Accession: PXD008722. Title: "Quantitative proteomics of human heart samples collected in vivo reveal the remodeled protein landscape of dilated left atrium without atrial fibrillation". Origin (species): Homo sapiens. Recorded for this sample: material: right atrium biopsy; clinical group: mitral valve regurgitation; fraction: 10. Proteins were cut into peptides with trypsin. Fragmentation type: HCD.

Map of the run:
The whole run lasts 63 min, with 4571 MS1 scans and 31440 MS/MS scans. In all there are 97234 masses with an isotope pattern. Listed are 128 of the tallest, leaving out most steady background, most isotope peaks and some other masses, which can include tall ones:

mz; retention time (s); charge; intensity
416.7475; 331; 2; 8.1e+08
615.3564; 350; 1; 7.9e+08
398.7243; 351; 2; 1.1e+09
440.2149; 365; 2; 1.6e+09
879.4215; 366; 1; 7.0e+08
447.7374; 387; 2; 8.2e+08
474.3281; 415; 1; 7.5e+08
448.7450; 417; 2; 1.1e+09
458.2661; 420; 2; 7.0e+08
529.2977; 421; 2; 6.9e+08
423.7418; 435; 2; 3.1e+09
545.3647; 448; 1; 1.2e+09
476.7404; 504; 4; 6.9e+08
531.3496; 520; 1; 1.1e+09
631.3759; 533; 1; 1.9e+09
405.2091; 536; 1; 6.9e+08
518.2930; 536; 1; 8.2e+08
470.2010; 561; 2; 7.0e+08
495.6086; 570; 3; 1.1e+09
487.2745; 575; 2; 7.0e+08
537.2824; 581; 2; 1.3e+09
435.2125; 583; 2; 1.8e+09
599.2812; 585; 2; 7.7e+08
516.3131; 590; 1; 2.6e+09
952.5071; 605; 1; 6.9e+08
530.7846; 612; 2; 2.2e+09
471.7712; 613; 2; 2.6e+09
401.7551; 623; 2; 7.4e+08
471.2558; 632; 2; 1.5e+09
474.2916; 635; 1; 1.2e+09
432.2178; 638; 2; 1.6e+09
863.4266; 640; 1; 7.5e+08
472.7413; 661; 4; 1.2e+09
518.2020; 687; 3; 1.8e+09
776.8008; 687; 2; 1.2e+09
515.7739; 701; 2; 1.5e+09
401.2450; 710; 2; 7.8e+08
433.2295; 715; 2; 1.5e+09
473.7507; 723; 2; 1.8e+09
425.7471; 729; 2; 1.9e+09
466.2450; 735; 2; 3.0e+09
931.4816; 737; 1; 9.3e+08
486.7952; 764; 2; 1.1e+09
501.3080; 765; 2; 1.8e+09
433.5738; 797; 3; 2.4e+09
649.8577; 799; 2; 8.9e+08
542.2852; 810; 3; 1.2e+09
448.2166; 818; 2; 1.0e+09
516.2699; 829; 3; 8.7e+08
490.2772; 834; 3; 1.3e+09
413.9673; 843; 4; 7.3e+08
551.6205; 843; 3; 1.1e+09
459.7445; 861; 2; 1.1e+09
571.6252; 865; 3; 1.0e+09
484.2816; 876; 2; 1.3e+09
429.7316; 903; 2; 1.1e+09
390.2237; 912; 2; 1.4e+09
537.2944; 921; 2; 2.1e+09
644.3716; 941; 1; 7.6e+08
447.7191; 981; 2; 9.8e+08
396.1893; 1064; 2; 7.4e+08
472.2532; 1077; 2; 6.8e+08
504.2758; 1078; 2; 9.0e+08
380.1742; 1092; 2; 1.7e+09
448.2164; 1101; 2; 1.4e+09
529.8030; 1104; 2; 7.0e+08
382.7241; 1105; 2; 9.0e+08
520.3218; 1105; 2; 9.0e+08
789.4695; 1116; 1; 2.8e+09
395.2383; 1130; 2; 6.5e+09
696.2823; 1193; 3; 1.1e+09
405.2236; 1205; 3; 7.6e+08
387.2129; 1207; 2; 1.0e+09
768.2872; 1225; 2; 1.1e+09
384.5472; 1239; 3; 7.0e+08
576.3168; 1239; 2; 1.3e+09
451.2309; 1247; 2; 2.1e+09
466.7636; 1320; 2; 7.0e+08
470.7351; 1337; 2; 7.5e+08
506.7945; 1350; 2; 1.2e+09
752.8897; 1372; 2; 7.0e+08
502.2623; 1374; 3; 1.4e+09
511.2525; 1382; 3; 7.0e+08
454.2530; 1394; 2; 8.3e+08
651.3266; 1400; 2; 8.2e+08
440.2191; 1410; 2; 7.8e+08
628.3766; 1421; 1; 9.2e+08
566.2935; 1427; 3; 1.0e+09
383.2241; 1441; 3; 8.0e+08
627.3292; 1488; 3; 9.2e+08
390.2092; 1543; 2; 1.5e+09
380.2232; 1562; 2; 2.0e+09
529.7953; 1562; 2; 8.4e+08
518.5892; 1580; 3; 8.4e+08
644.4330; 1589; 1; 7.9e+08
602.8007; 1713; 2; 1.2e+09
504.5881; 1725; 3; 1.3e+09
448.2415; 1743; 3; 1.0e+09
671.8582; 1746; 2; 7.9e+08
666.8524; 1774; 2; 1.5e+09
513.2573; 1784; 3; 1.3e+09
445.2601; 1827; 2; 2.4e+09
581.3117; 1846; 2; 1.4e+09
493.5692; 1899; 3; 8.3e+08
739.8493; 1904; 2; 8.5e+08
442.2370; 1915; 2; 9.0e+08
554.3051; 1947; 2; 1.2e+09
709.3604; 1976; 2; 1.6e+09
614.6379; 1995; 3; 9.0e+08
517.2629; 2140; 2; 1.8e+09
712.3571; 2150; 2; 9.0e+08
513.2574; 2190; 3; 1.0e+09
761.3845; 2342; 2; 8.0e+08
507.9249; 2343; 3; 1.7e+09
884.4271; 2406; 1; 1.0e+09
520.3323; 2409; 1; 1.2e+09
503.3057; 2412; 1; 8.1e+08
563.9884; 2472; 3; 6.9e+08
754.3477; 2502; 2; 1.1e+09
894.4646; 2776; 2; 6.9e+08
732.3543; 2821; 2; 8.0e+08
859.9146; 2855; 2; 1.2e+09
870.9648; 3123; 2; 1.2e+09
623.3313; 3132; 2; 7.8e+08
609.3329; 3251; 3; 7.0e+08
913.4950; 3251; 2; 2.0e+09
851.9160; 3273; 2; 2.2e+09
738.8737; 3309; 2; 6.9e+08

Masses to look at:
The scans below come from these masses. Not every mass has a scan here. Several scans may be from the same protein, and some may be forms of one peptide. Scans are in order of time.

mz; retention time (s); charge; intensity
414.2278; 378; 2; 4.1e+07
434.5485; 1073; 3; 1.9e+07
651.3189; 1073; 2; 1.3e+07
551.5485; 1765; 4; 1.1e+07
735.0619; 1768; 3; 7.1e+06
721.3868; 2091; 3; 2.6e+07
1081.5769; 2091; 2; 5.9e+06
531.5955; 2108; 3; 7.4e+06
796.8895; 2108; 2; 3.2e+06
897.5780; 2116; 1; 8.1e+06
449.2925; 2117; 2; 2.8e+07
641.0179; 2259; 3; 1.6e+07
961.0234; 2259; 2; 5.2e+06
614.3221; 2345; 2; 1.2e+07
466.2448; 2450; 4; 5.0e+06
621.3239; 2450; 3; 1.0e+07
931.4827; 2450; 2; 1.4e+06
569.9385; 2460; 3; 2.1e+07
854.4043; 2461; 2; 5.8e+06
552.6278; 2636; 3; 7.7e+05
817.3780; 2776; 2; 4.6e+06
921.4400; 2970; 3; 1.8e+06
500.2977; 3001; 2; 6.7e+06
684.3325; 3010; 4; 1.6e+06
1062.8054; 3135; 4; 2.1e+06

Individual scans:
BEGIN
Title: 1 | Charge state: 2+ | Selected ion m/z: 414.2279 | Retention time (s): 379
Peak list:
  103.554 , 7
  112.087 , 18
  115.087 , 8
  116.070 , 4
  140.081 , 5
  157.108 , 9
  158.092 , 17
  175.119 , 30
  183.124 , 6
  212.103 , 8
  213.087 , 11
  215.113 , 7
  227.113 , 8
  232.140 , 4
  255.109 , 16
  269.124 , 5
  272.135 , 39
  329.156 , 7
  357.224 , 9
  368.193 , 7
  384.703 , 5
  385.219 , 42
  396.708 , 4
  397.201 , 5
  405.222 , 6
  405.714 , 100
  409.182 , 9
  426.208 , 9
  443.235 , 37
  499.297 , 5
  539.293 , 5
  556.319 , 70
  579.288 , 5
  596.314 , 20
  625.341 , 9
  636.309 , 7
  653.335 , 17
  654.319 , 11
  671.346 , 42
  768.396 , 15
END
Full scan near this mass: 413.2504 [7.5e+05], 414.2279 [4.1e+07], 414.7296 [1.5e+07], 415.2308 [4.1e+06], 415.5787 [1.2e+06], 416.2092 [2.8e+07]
Assignment: RDLPNGR - confident, 99%
Protein: Titin (TTN, Q8WZ42)
Labelled peaks:
* 175.119 = y1 +R
* 232.140 = y2 +G
* 443.235 = y4 +PN
* 556.319 = y5 +L
* 671.346 = y6 +D
* 272.135 = b2 +RD
* 385.219 = b3 +L
* 596.314 = b5 +PN
* 653.335 = b6 +G
* 157.108 = y1-H2O
* 158.092 = y1-NH3
* 215.113 = y2-NH3
* 329.156 = y3-NH3
* 426.208 = y4-NH3
* 539.293 = y5-NH3
* 654.319 = y6-NH3
* 255.109 = b2-NH3
* 368.193 = b3-NH3
* 579.288 = b5-NH3
* 636.309 = b6-NH3
* 357.224 = a3
* 625.341 = a6
* 405.222 = parent-H2O^2
* 405.714 = parent-NH3^2
* 212.103 = internal PN
* 269.124 = internal PNG
* 112.087 = immonium R-NH3

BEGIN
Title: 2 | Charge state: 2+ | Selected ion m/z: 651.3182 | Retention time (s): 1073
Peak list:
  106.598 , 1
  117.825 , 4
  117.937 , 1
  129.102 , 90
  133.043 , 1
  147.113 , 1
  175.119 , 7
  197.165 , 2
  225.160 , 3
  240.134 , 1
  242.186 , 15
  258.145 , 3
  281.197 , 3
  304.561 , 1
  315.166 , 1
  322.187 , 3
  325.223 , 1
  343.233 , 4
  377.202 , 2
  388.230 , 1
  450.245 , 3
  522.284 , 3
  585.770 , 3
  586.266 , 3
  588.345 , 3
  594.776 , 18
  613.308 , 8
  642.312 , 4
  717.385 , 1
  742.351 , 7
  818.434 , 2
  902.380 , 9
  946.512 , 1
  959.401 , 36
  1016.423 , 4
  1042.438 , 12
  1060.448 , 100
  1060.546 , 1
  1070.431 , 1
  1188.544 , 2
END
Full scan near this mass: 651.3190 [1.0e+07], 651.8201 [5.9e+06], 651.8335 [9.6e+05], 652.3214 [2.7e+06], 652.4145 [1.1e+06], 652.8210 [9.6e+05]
Assignment: LKTGC(+57.02)EYQFR - confident, 99%
Protein: Titin (TTN, Q8WZ42)
Labelled peaks:
* 175.119 = y1 +R
* 322.187 = y2 +F
* 450.245 = y3 +Q
* 613.308 = y4 +Y
* 742.351 = y5 +E
* 902.380 = y6 +C(+57.02)
* 959.401 = y7 +G
* 1060.448 = y8 +T
* 1188.544 = y9 +K
* 594.776 = y9^2
* 242.186 = b2 +LK
* 343.233 = b3 +T
* 1042.438 = y8-H2O
* 585.770 = y9-H2O^2
* 586.266 = y9-NH3^2
* 225.160 = b2-NH3
* 325.223 = b3-H2O
* 642.312 = parent-H2O^2
* 133.043 = immonium C(cam)

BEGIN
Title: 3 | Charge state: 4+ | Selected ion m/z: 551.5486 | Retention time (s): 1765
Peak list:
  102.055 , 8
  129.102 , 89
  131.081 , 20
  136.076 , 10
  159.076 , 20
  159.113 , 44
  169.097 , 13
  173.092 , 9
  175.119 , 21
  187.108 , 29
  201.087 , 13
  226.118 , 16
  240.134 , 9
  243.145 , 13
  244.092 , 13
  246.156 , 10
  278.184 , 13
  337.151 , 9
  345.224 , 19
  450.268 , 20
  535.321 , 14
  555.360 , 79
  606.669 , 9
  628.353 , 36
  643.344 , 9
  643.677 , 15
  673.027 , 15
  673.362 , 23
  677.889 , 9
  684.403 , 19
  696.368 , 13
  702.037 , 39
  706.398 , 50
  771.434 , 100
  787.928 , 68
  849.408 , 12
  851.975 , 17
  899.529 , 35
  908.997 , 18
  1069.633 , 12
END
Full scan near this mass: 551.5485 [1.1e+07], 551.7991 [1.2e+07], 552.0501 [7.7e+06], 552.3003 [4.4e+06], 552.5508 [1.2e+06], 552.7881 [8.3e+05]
Assignment: VSAENKYGVGEGLKSEPIVAR - confident, 99%
Protein: Titin (TTN, Q8WZ42)
Labelled peaks:
* 175.119 = y1 +R
* 246.156 = y2 +A
* 345.224 = y3 +V
* 555.360 = y5 +PI
* 278.184 = y5^2
* 684.403 = y6 +E
* 771.434 = y7 +S
* 899.529 = y8 +K
* 450.268 = y8^2
* 1069.633 = y10 +GL
* 535.321 = y10^2
* 628.353 = y12^2 +GE
* 677.889 = y13^2 +V
* 706.398 = y14^2 +G
* 787.928 = y15^2 +Y
* 851.975 = y16^2 +K
* 908.997 = y17^2 +N
* 673.027 = y19^3 +AE
* 702.037 = y20^3 +S
* 187.108 = b2 +VS
* 849.408 = b8
* 169.097 = b2-H2O
* 240.134 = b3-H2O
* 159.113 = a2
* 131.081 = internal SA-CO
* 159.076 = internal SA
* 173.092 = internal AE-CO
* 201.087 = internal AE
* 243.145 = internal NK
* 244.092 = internal EN
* 102.055 = immonium E
* 136.076 = immonium Y
* 673.362 = y19^3 iso1

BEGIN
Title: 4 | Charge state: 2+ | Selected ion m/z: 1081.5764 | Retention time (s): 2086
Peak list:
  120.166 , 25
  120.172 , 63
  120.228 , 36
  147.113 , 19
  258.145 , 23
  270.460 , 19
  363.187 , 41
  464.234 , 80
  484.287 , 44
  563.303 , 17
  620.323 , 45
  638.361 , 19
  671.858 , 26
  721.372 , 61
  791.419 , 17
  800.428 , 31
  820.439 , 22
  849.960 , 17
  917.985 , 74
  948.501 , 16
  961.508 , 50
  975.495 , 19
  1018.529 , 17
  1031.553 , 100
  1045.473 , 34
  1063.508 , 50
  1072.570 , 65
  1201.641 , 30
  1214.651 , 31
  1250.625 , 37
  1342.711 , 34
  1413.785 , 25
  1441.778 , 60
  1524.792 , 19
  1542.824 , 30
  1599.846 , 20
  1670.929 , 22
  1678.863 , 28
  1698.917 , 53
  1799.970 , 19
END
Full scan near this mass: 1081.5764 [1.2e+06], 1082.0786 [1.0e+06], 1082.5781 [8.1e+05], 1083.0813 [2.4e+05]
Assignment: VLDRPGPPEGPVQVTGVTSEK - confident, 99%
Protein: Titin (TTN, Q8WZ42)
Labelled peaks:
* 147.113 = y1 +K
* 363.187 = y3 +SE
* 464.234 = y4 +T
* 563.303 = y5 +V
* 620.323 = y6 +G
* 721.372 = y7 +T
* 820.439 = y8 +V
* 948.501 = y9 +Q
* 1201.641 = y12 +GPV
* 1524.792 = y15 +PPE
* 1678.863 = y17 +PG
* 917.985 = y18^2 +R
* 975.495 = y19^2 +D
* 484.287 = b4
* 638.361 = b6 +PG
* 961.508 = b9 +PPE
* 1018.529 = b10 +G
* 1214.651 = b12 +PV
* 1342.711 = b13 +Q
* 671.858 = b13^2
* 1441.778 = b14 +V
* 1542.824 = b15 +T
* 1599.846 = b16 +G
* 800.428 = b16^2
* 1698.917 = b17 +V
* 849.960 = b17^2
* 1799.970 = b18 +T
* 258.145 = y2-H2O
* 1413.785 = a14
* 1670.929 = a17
* 1072.570 = parent-H2O^2

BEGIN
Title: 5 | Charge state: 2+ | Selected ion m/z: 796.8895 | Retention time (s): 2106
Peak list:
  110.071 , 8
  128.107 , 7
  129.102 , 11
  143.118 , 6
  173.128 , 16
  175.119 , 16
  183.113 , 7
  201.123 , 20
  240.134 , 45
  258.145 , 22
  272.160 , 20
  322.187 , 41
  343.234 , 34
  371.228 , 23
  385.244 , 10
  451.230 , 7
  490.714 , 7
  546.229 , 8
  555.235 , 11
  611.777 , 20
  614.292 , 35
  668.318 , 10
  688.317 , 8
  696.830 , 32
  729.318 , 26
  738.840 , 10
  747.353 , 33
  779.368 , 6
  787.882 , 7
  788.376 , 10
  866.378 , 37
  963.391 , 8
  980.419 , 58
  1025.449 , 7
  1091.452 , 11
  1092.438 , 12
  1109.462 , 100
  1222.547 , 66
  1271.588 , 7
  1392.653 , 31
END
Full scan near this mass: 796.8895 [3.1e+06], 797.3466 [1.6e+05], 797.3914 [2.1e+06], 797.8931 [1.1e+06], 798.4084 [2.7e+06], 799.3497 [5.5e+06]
Assignment: VTGLIENHDYEFR - confident, 99%
Protein: Titin (TTN, Q8WZ42)
Labelled peaks:
* 175.119 = y1 +R
* 322.187 = y2 +F
* 451.230 = y3 +E
* 614.292 = y4 +Y
* 729.318 = y5 +D
* 866.378 = y6 +H
* 980.419 = y7 +N
* 490.714 = y7^2
* 1109.462 = y8 +E
* 555.235 = y8^2
* 1222.547 = y9 +I
* 611.777 = y9^2
* 668.318 = y10^2 +L
* 1392.653 = y11 +G
* 696.830 = y11^2
* 747.353 = y12^2 +T
* 201.123 = b2 +VT
* 258.145 = b3 +G
* 371.228 = b4 +L
* 1271.588 = b11
* 963.391 = y7-NH3
* 1091.452 = y8-H2O
* 1092.438 = y8-NH3
* 546.229 = y8-H2O^2
* 688.317 = y11-NH3^2
* 738.840 = y12-NH3^2
* 183.113 = b2-H2O
* 240.134 = b3-H2O
* 173.128 = a2
* 343.234 = a4
* 787.882 = parent-H2O^2
* 788.376 = parent-NH3^2
* 272.160 = internal TGL
* 385.244 = internal TGLI
* 110.071 = immonium H

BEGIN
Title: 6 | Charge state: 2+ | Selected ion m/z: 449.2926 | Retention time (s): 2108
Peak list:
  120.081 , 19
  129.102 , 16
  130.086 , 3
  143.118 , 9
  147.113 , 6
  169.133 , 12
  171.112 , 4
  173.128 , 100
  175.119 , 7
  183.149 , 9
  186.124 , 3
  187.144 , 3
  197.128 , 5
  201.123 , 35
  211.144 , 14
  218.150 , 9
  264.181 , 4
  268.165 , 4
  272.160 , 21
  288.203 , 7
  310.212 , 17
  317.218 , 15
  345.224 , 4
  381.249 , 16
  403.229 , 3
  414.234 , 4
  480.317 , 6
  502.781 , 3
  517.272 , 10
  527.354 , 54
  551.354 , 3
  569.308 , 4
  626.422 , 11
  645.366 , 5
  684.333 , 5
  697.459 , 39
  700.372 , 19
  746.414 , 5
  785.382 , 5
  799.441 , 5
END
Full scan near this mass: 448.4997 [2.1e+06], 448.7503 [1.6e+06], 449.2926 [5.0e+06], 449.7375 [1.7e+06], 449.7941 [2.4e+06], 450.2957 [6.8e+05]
Assignment: SLAVPIVAK - confident, 99%
Protein: Titin (TTN, Q8WZ42)
Labelled peaks:
* 147.113 = y1 +K
* 218.150 = y2 +A
* 317.218 = y3 +V
* 527.354 = y5 +PI
* 264.181 = y5^2
* 626.422 = y6 +V
* 697.459 = y7 +A
* 201.123 = b2 +SL
* 272.160 = b3 +A
* 129.102 = y1-H2O
* 130.086 = y1-NH3
* 173.128 = a2
* 143.118 = internal AV-CO
* 169.133 = internal VP-CO
* 171.112 = internal AV
* 183.149 = internal PI-CO
* 197.128 = internal VP
* 211.144 = internal PI
* 268.165 = internal AVP
* 310.212 = internal VPI
* 381.249 = internal LAVP
Probably mixed in: GKLDVQFSGLTKGDAVR (4+, m/z 448.50): y1 175.119, b2 186.124, y3 345.224, b4 414.234, y5 517.272, y6 645.366, y7 746.414

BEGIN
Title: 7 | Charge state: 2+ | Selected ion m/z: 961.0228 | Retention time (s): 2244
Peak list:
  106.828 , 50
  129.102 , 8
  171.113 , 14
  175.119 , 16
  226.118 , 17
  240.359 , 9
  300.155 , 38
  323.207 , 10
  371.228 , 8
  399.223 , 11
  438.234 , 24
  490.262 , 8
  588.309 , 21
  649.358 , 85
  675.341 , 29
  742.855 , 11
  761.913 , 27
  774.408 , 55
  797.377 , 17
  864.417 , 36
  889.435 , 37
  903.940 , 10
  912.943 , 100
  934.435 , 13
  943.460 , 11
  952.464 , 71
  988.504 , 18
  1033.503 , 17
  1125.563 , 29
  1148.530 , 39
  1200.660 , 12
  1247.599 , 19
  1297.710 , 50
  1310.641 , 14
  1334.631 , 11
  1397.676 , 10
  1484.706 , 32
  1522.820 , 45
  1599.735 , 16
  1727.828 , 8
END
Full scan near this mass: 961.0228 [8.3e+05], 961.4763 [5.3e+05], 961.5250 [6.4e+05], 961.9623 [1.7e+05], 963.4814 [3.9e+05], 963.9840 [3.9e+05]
Assignment: VAEVPQPPGKITVDDVTR - probable, 90%
Protein: Titin (TTN, Q8WZ42)
Labelled peaks:
* 175.119 = y1 +R
* 490.262 = y4 +DVT
* 1200.660 = y11
* 1297.710 = y12 +P
* 649.358 = y12^2
* 1522.820 = y14 +PQ
* 761.913 = y14^2
* 171.113 = b2 +VA
* 300.155 = b3 +E
* 399.223 = b4 +V
* 371.228 = a4

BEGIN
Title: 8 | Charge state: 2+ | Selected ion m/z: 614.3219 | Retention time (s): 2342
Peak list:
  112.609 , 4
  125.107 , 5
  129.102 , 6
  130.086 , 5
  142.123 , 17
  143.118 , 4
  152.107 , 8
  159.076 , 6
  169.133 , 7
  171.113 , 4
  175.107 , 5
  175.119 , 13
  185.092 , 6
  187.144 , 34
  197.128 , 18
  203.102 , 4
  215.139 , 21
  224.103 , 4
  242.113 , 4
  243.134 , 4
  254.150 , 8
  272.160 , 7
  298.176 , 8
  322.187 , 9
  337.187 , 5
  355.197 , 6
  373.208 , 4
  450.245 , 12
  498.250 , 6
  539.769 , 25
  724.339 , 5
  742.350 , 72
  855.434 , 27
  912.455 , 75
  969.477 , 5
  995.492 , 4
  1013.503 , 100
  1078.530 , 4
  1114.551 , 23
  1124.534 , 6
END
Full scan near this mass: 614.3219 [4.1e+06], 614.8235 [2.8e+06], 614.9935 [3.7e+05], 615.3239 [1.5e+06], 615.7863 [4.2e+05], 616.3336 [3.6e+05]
Assignment: LTTGLEYQFR - confident, 99%
Protein: Titin (TTN, Q8WZ42)
Labelled peaks:
* 175.119 = y1 +R
* 322.187 = y2 +F
* 450.245 = y3 +Q
* 742.350 = y5 +EY
* 855.434 = y6 +L
* 912.455 = y7 +G
* 1013.503 = y8 +T
* 1114.551 = y9 +T
* 215.139 = b2 +LT
* 373.208 = b4 +TG
* 724.339 = y5-H2O
* 995.492 = y8-H2O
* 498.250 = y8-H2O^2
* 197.128 = b2-H2O
* 298.176 = b3-H2O
* 355.197 = b4-H2O
* 187.144 = a2
* 143.118 = internal GL-CO
* 159.076 = internal TG
* 171.113 = internal GL
* 175.107 = internal TT-CO
* 185.092 = internal TT-H2O
* 203.102 = internal TT
* 243.134 = internal LE
* 254.150 = internal TGL-H2O
* 272.160 = internal TGL

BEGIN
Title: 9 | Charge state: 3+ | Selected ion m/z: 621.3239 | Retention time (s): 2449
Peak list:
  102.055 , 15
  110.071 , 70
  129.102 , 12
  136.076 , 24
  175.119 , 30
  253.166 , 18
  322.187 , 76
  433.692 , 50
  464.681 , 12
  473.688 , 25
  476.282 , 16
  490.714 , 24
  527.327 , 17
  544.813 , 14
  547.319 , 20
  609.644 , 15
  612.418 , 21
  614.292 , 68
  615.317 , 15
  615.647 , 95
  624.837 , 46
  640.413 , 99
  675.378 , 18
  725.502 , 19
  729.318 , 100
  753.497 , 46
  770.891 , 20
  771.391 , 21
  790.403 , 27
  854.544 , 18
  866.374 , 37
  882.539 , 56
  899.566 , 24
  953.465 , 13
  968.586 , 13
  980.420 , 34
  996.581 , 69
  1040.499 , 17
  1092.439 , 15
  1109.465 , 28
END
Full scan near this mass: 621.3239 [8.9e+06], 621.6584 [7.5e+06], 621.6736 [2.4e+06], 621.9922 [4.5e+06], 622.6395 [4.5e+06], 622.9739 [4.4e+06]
Compared with scan 5, the neutral mass is about 269.19 Da heavier. Recurring here: scan 5's y1, y2, y4, y5, y6, y7, y7^2 and y8. Moved by the same mass: that scan's b3 to 527.327 (b5 here), b4 to 640.413 (b6 here).
Assignment: LRVTGLIENHDYEFR - confident, 99%
Protein: Titin (TTN, Q8WZ42)
Labelled peaks:
* 175.119 = y1 +R
* 322.187 = y2 +F
* 614.292 = y4 +YE
* 729.318 = y5 +D
* 866.374 = y6 +H
* 433.692 = y6^2
* 980.420 = y7 +N
* 490.714 = y7^2
* 1109.465 = y8 +E
* 527.327 = b5
* 640.413 = b6 +L
* 753.497 = b7 +I
* 882.539 = b8 +E
* 996.581 = b9 +N
* 624.837 = b11^2 +HD
* 770.891 = b13^2 +YE
* 1092.439 = y8-NH3
* 253.166 = b2-NH3
* 612.418 = a6
* 725.502 = a7
* 854.544 = a8
* 968.586 = a9
* 615.317 = parent-H2O^3
* 615.647 = parent-NH3^3
* 102.055 = immonium E
* 110.071 = immonium H
* 136.076 = immonium Y
* 771.391 = b13^2 iso1

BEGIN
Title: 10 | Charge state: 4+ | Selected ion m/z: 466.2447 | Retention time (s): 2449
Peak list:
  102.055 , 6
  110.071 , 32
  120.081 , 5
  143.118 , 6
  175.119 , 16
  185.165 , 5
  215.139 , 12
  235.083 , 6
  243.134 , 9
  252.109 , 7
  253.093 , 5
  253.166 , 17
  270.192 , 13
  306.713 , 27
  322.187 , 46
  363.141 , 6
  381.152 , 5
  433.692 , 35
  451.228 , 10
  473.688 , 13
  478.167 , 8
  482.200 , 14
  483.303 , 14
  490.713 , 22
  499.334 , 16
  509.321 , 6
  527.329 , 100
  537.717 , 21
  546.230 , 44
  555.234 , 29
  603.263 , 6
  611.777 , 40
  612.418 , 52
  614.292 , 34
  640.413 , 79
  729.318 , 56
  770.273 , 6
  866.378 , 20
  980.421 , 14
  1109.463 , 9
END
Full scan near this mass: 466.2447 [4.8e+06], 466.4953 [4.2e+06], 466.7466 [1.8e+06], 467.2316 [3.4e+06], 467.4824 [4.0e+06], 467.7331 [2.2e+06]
The same neutral mass as scan 9, in a different charge state and at about the same time. Shared peaks include scan 9's y2, y4, y5, y6, y6^2, y7, y7^2 and y8.
Assignment: LRVTGLIENHDYEFR - confident, 99%
Protein: Titin (TTN, Q8WZ42)
Labelled peaks:
* 175.119 = y1 +R
* 322.187 = y2 +F
* 451.228 = y3 +E
* 614.292 = y4 +Y
* 729.318 = y5 +D
* 866.378 = y6 +H
* 433.692 = y6^2
* 980.421 = y7 +N
* 490.713 = y7^2
* 1109.463 = y8 +E
* 555.234 = y8^2
* 611.777 = y9^2 +I
* 270.192 = b2 +LR
* 527.329 = b5 +VTG
* 640.413 = b6 +L
* 482.200 = y7-NH3^2
* 546.230 = y8-H2O^2
* 603.263 = y9-NH3^2
* 253.166 = b2-NH3
* 509.321 = b5-H2O
* 499.334 = a5
* 612.418 = a6
* 215.139 = internal IE-CO
* 243.134 = internal IE
* 252.109 = internal NH
* 253.093 = internal HD
* 363.141 = internal ENH-H2O
* 381.152 = internal ENH
* 102.055 = immonium E
* 110.071 = immonium H
* 120.081 = immonium F

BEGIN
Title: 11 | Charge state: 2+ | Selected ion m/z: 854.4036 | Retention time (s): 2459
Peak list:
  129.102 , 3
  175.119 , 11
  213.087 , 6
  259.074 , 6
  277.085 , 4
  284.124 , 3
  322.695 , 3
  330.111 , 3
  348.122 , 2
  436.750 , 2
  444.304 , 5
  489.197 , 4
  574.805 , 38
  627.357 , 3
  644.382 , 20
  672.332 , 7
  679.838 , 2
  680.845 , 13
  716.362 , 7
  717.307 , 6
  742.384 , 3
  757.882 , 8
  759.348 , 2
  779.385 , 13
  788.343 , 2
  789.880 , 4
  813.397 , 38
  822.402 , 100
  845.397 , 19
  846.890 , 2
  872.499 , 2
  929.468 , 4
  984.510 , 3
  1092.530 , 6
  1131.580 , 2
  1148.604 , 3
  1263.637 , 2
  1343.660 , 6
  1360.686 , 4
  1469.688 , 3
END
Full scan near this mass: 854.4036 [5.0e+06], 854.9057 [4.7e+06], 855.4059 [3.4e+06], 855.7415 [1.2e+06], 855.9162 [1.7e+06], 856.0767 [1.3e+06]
Assignment: EM(+15.99)APDFELDAELRR - confident, 99%
Protein: Titin (TTN, Q8WZ42)
Labelled peaks:
* 175.119 = y1 +R
* 444.304 = y3 +LR
* 644.382 = y5 +AE
* 872.499 = y7 +LD
* 436.750 = y7^2
* 1148.604 = y9 +FE
* 574.805 = y9^2
* 1263.637 = y10 +D
* 1360.686 = y11 +P
* 680.845 = y11^2
* 716.362 = y12^2 +A
* 789.880 = y13^2 +M(+15.99)
* 277.085 = b2 +EM(+15.99)
* 348.122 = b3 +A
* 627.357 = y5-NH3
* 742.384 = y6-NH3
* 984.510 = y8-NH3
* 1131.580 = y9-NH3
* 1343.660 = y11-NH3
* 672.332 = y11-NH3^2
* 757.882 = y13-CH4SO^2
* 213.087 = b2-CH4SO
* 259.074 = b2-H2O
* 284.124 = b3-CH4SO
* 330.111 = b3-H2O
* 1469.688 = b13-CH4SO
* 822.402 = parent-CH4SO^2
* 845.397 = parent-H2O^2
* 489.197 = internal PDFE
* 717.307 = internal PDFELD

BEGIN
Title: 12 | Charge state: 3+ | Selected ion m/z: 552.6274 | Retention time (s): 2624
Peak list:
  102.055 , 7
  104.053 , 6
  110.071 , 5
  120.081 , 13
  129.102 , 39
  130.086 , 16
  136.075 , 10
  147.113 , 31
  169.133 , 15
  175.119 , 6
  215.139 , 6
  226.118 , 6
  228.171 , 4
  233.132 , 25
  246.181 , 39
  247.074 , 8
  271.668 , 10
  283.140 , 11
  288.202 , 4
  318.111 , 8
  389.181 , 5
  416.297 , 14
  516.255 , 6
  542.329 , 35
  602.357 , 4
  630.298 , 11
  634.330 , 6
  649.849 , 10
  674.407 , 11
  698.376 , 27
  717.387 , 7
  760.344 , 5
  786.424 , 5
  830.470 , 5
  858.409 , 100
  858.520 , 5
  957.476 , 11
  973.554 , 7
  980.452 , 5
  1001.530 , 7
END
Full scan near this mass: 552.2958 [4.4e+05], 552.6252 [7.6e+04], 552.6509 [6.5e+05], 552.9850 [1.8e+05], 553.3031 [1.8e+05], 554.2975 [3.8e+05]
Assignment: M(+15.99)LPPEIELDADLRK - confident, 99%
Protein: Titin (TTN, Q8WZ42)
Labelled peaks:
* 147.113 = y1 +K
* 416.297 = y3 +LR
* 602.357 = y5 +AD
* 717.387 = y6 +D
* 830.470 = y7 +L
* 649.849 = y11^2
* 698.376 = y12^2 +P
* 129.102 = y1-H2O
* 130.086 = y1-NH3
* 233.132 = a2
* 102.055 = immonium E
* 104.053 = immonium M

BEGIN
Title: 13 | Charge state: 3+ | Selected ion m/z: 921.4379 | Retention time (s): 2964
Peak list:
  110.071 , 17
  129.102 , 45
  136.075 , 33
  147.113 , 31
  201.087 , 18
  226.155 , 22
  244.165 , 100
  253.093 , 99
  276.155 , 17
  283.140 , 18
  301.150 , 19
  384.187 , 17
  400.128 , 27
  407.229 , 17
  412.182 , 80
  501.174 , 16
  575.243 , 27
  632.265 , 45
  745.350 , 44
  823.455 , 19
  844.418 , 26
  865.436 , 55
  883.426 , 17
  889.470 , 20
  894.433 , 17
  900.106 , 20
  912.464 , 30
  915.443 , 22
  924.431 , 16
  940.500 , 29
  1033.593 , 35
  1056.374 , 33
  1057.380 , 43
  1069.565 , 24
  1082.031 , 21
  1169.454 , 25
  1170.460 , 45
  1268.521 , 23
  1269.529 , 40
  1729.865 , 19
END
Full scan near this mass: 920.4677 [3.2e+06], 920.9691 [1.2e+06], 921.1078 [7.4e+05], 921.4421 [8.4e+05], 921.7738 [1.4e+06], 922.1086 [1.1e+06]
Assignment: DHM(+15.99)TVSW(+31.99)KPPADDGGSPITGYLLEK - possible, 40%
Protein: Titin (TTN, Q8WZ42), if the peptide is right
Labelled peaks:
* 147.113 = y1 +K
* 276.155 = y2 +E
* 823.455 = y7
* 1033.593 = y9 +PI
* 1729.865 = y17
* 865.436 = y17^2
* 1082.031 = y20^2 +SW(+31.99)K
* 253.093 = b2 +DH
* 400.128 = b3 +M(+15.99)
* 501.174 = b4 +T
* 129.102 = y1-H2O
* 900.106 = parent-CH4SO^3
* 110.071 = immonium H
* 136.075 = immonium Y

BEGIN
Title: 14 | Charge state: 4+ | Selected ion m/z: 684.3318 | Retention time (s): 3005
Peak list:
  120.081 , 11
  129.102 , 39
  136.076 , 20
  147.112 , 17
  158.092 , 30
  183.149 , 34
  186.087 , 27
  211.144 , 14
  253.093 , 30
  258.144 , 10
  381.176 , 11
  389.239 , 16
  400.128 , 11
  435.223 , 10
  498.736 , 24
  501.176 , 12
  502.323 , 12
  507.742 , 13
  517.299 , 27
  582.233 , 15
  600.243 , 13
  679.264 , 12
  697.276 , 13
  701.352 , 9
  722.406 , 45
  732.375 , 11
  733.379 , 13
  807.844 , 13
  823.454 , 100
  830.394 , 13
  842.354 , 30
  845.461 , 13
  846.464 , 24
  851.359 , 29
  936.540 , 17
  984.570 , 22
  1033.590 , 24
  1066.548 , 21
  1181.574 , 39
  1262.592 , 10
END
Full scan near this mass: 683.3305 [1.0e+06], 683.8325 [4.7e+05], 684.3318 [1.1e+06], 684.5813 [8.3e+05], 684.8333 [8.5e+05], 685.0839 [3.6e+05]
Assignment: DHM(+15.99)TVSW(+3.99)KPPADDGGSPITGYLLEK - likely, 75%
Protein: Titin (TTN, Q8WZ42), if the peptide is right
Labelled peaks:
* 147.112 = y1 +K
* 389.239 = y3 +LE
* 502.323 = y4 +L
* 722.406 = y6 +GY
* 823.454 = y7 +T
* 936.540 = y8 +I
* 1033.590 = y9 +P
* 517.299 = y9^2
* 253.093 = b2 +DH
* 400.128 = b3 +M(+15.99)
* 501.176 = b4 +T
* 600.243 = b5 +V
* 807.844 = b15^2
* 851.359 = b16^2 +S
* 129.102 = y1-H2O
* 258.144 = y2-H2O
* 582.233 = b5-H2O
* 842.354 = b16-H2O^2
* 183.149 = internal PI-CO
* 211.144 = internal PI
* 381.176 = internal PPAD
* 435.223 = internal ITGY
* 136.076 = immonium Y

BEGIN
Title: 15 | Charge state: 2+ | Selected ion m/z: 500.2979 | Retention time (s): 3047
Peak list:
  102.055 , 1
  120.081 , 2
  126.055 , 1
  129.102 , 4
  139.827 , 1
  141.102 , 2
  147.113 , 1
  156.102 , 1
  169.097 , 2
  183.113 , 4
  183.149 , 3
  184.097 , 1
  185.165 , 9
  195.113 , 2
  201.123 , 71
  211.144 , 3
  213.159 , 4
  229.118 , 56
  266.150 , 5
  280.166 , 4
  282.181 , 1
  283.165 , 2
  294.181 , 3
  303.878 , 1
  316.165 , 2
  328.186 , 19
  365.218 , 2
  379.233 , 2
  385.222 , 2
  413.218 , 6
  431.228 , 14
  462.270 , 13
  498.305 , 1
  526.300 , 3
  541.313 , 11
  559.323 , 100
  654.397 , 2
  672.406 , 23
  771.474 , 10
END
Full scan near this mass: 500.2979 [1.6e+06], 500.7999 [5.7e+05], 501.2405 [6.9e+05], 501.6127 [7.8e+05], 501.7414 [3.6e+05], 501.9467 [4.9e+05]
Assignment: DLVIPPAFK - confident, 99%
Protein: Titin (TTN, Q8WZ42)
Labelled peaks:
* 147.113 = y1 +K
* 294.181 = y2 +F
* 365.218 = y3 +A
* 462.270 = y4 +P
* 559.323 = y5 +P
* 280.166 = y5^2
* 672.406 = y6 +I
* 771.474 = y7 +V
* 229.118 = b2 +DL
* 328.186 = b3 +V
* 129.102 = y1-H2O
* 201.123 = a2
* 141.102 = internal PA-CO
* 169.097 = internal PA
* 183.149 = internal IP-CO
* 185.165 = internal LV-CO
* 195.113 = internal PP
* 211.144 = internal IP
* 213.159 = internal LV
* 266.150 = internal PPA
* 316.165 = internal PAF
* 379.233 = internal IPPA
* 413.218 = internal PPAF
* 120.081 = immonium F

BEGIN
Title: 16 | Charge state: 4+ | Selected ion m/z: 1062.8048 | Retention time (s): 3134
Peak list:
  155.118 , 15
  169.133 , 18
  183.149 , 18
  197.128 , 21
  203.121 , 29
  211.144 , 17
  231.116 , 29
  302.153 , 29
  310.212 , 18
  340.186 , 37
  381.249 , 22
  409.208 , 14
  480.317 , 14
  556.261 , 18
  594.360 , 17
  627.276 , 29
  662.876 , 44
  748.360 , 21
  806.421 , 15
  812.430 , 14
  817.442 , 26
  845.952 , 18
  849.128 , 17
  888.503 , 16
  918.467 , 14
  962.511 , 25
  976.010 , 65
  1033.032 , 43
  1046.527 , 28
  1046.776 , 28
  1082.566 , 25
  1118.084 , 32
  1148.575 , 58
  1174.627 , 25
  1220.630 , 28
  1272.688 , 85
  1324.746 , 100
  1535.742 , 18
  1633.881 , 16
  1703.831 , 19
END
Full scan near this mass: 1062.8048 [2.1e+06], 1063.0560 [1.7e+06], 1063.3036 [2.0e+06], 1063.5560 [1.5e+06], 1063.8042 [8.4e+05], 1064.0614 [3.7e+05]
Assignment: VMAVNKYGVGEPLESEPVLAVNPYGPPDPPKNPEVTTITK selected as M+1 - probable, 90%
Protein: Titin (TTN, Q8WZ42)
Labelled peaks:
* 888.503 = y8
* 1324.746 = y12
* 662.876 = y12^2
* 1633.881 = y15 +PPD
* 817.442 = y15^2
* 845.952 = y16^2 +G
* 976.010 = y18^2 +PY
* 1033.032 = y19^2 +N
* 1082.566 = y20^2 +V
* 1118.084 = y21^2 +A
* 1174.627 = y22^2 +L
* 1272.688 = y24^2 +PV
* 231.116 = b2 +VM
* 302.153 = b3 +A
* 806.421 = b7
* 962.511 = b9 +GV
* 1148.575 = b11 +GE
* 1703.831 = b16
* 203.121 = a2
* 169.133 = internal PV-CO
* 183.149 = internal PL-CO
* 197.128 = internal PV
* 211.144 = internal PL
* 310.212 = internal PVL
* 340.186 = internal EPL
* 381.249 = internal PVLA
* 480.317 = internal PVLAV
* 556.261 = internal PLESE
* 594.360 = internal PVLAVN
* 627.276 = internal PYGPPD

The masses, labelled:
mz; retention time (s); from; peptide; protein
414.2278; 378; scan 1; RDLPNGR; TTN
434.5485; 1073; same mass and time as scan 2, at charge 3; LKTGC(+57.02)EYQFR; TTN
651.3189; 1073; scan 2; LKTGC(+57.02)EYQFR; TTN
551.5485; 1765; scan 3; VSAENKYGVGEGLKSEPIVAR; TTN
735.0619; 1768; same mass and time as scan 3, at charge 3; VSAENKYGVGEGLKSEPIVAR; TTN
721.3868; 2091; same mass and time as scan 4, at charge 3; VLDRPGPPEGPVQVTGVTSEK; TTN
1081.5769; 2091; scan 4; VLDRPGPPEGPVQVTGVTSEK; TTN
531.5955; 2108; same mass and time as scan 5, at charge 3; VTGLIENHDYEFR; TTN
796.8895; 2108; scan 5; VTGLIENHDYEFR; TTN
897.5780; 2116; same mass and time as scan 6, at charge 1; SLAVPIVAK; TTN
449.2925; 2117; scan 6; SLAVPIVAK; TTN
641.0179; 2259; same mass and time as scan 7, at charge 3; VAEVPQPPGKITVDDVTR; TTN
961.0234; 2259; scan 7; VAEVPQPPGKITVDDVTR; TTN
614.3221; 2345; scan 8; LTTGLEYQFR; TTN
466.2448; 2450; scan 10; LRVTGLIENHDYEFR; TTN
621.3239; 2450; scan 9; LRVTGLIENHDYEFR; TTN
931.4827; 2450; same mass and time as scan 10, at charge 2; LRVTGLIENHDYEFR; TTN
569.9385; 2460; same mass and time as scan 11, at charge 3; EM(+15.99)APDFELDAELRR; TTN
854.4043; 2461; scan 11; EM(+15.99)APDFELDAELRR; TTN
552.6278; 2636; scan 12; M(+15.99)LPPEIELDADLRK; TTN
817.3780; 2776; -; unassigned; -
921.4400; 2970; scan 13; DHM(+15.99)TVSW(+31.99)KPPADDGGSPITGYLLEK (only a guess); TTN, if the peptide is right
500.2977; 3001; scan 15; DLVIPPAFK; TTN
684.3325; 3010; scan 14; DHM(+15.99)TVSW(+3.99)KPPADDGGSPITGYLLEK (uncertain); TTN, if the peptide is right
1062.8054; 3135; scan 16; VMAVNKYGVGEPLESEPVLAVNPYGPPDPPKNPEVTTITK selected as M+1; TTN

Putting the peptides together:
- Scans 1, 2, 3, 4, 5, 6, 7, 8, 9, 10, 11, 12, 15 and 16: 13 peptides of Titin (TTN, Q8WZ42). These scans cover residues 21077-21097, 21698-21711, 22150-22159, 22323-22329, 22556-22595, 22782-22795, 23070-23078, 23232-23241, 23723-23737, 24054-24071, 24143-24151 and 24642-24662 of its 34350 residues. Scans 13 and 14 may belong here too.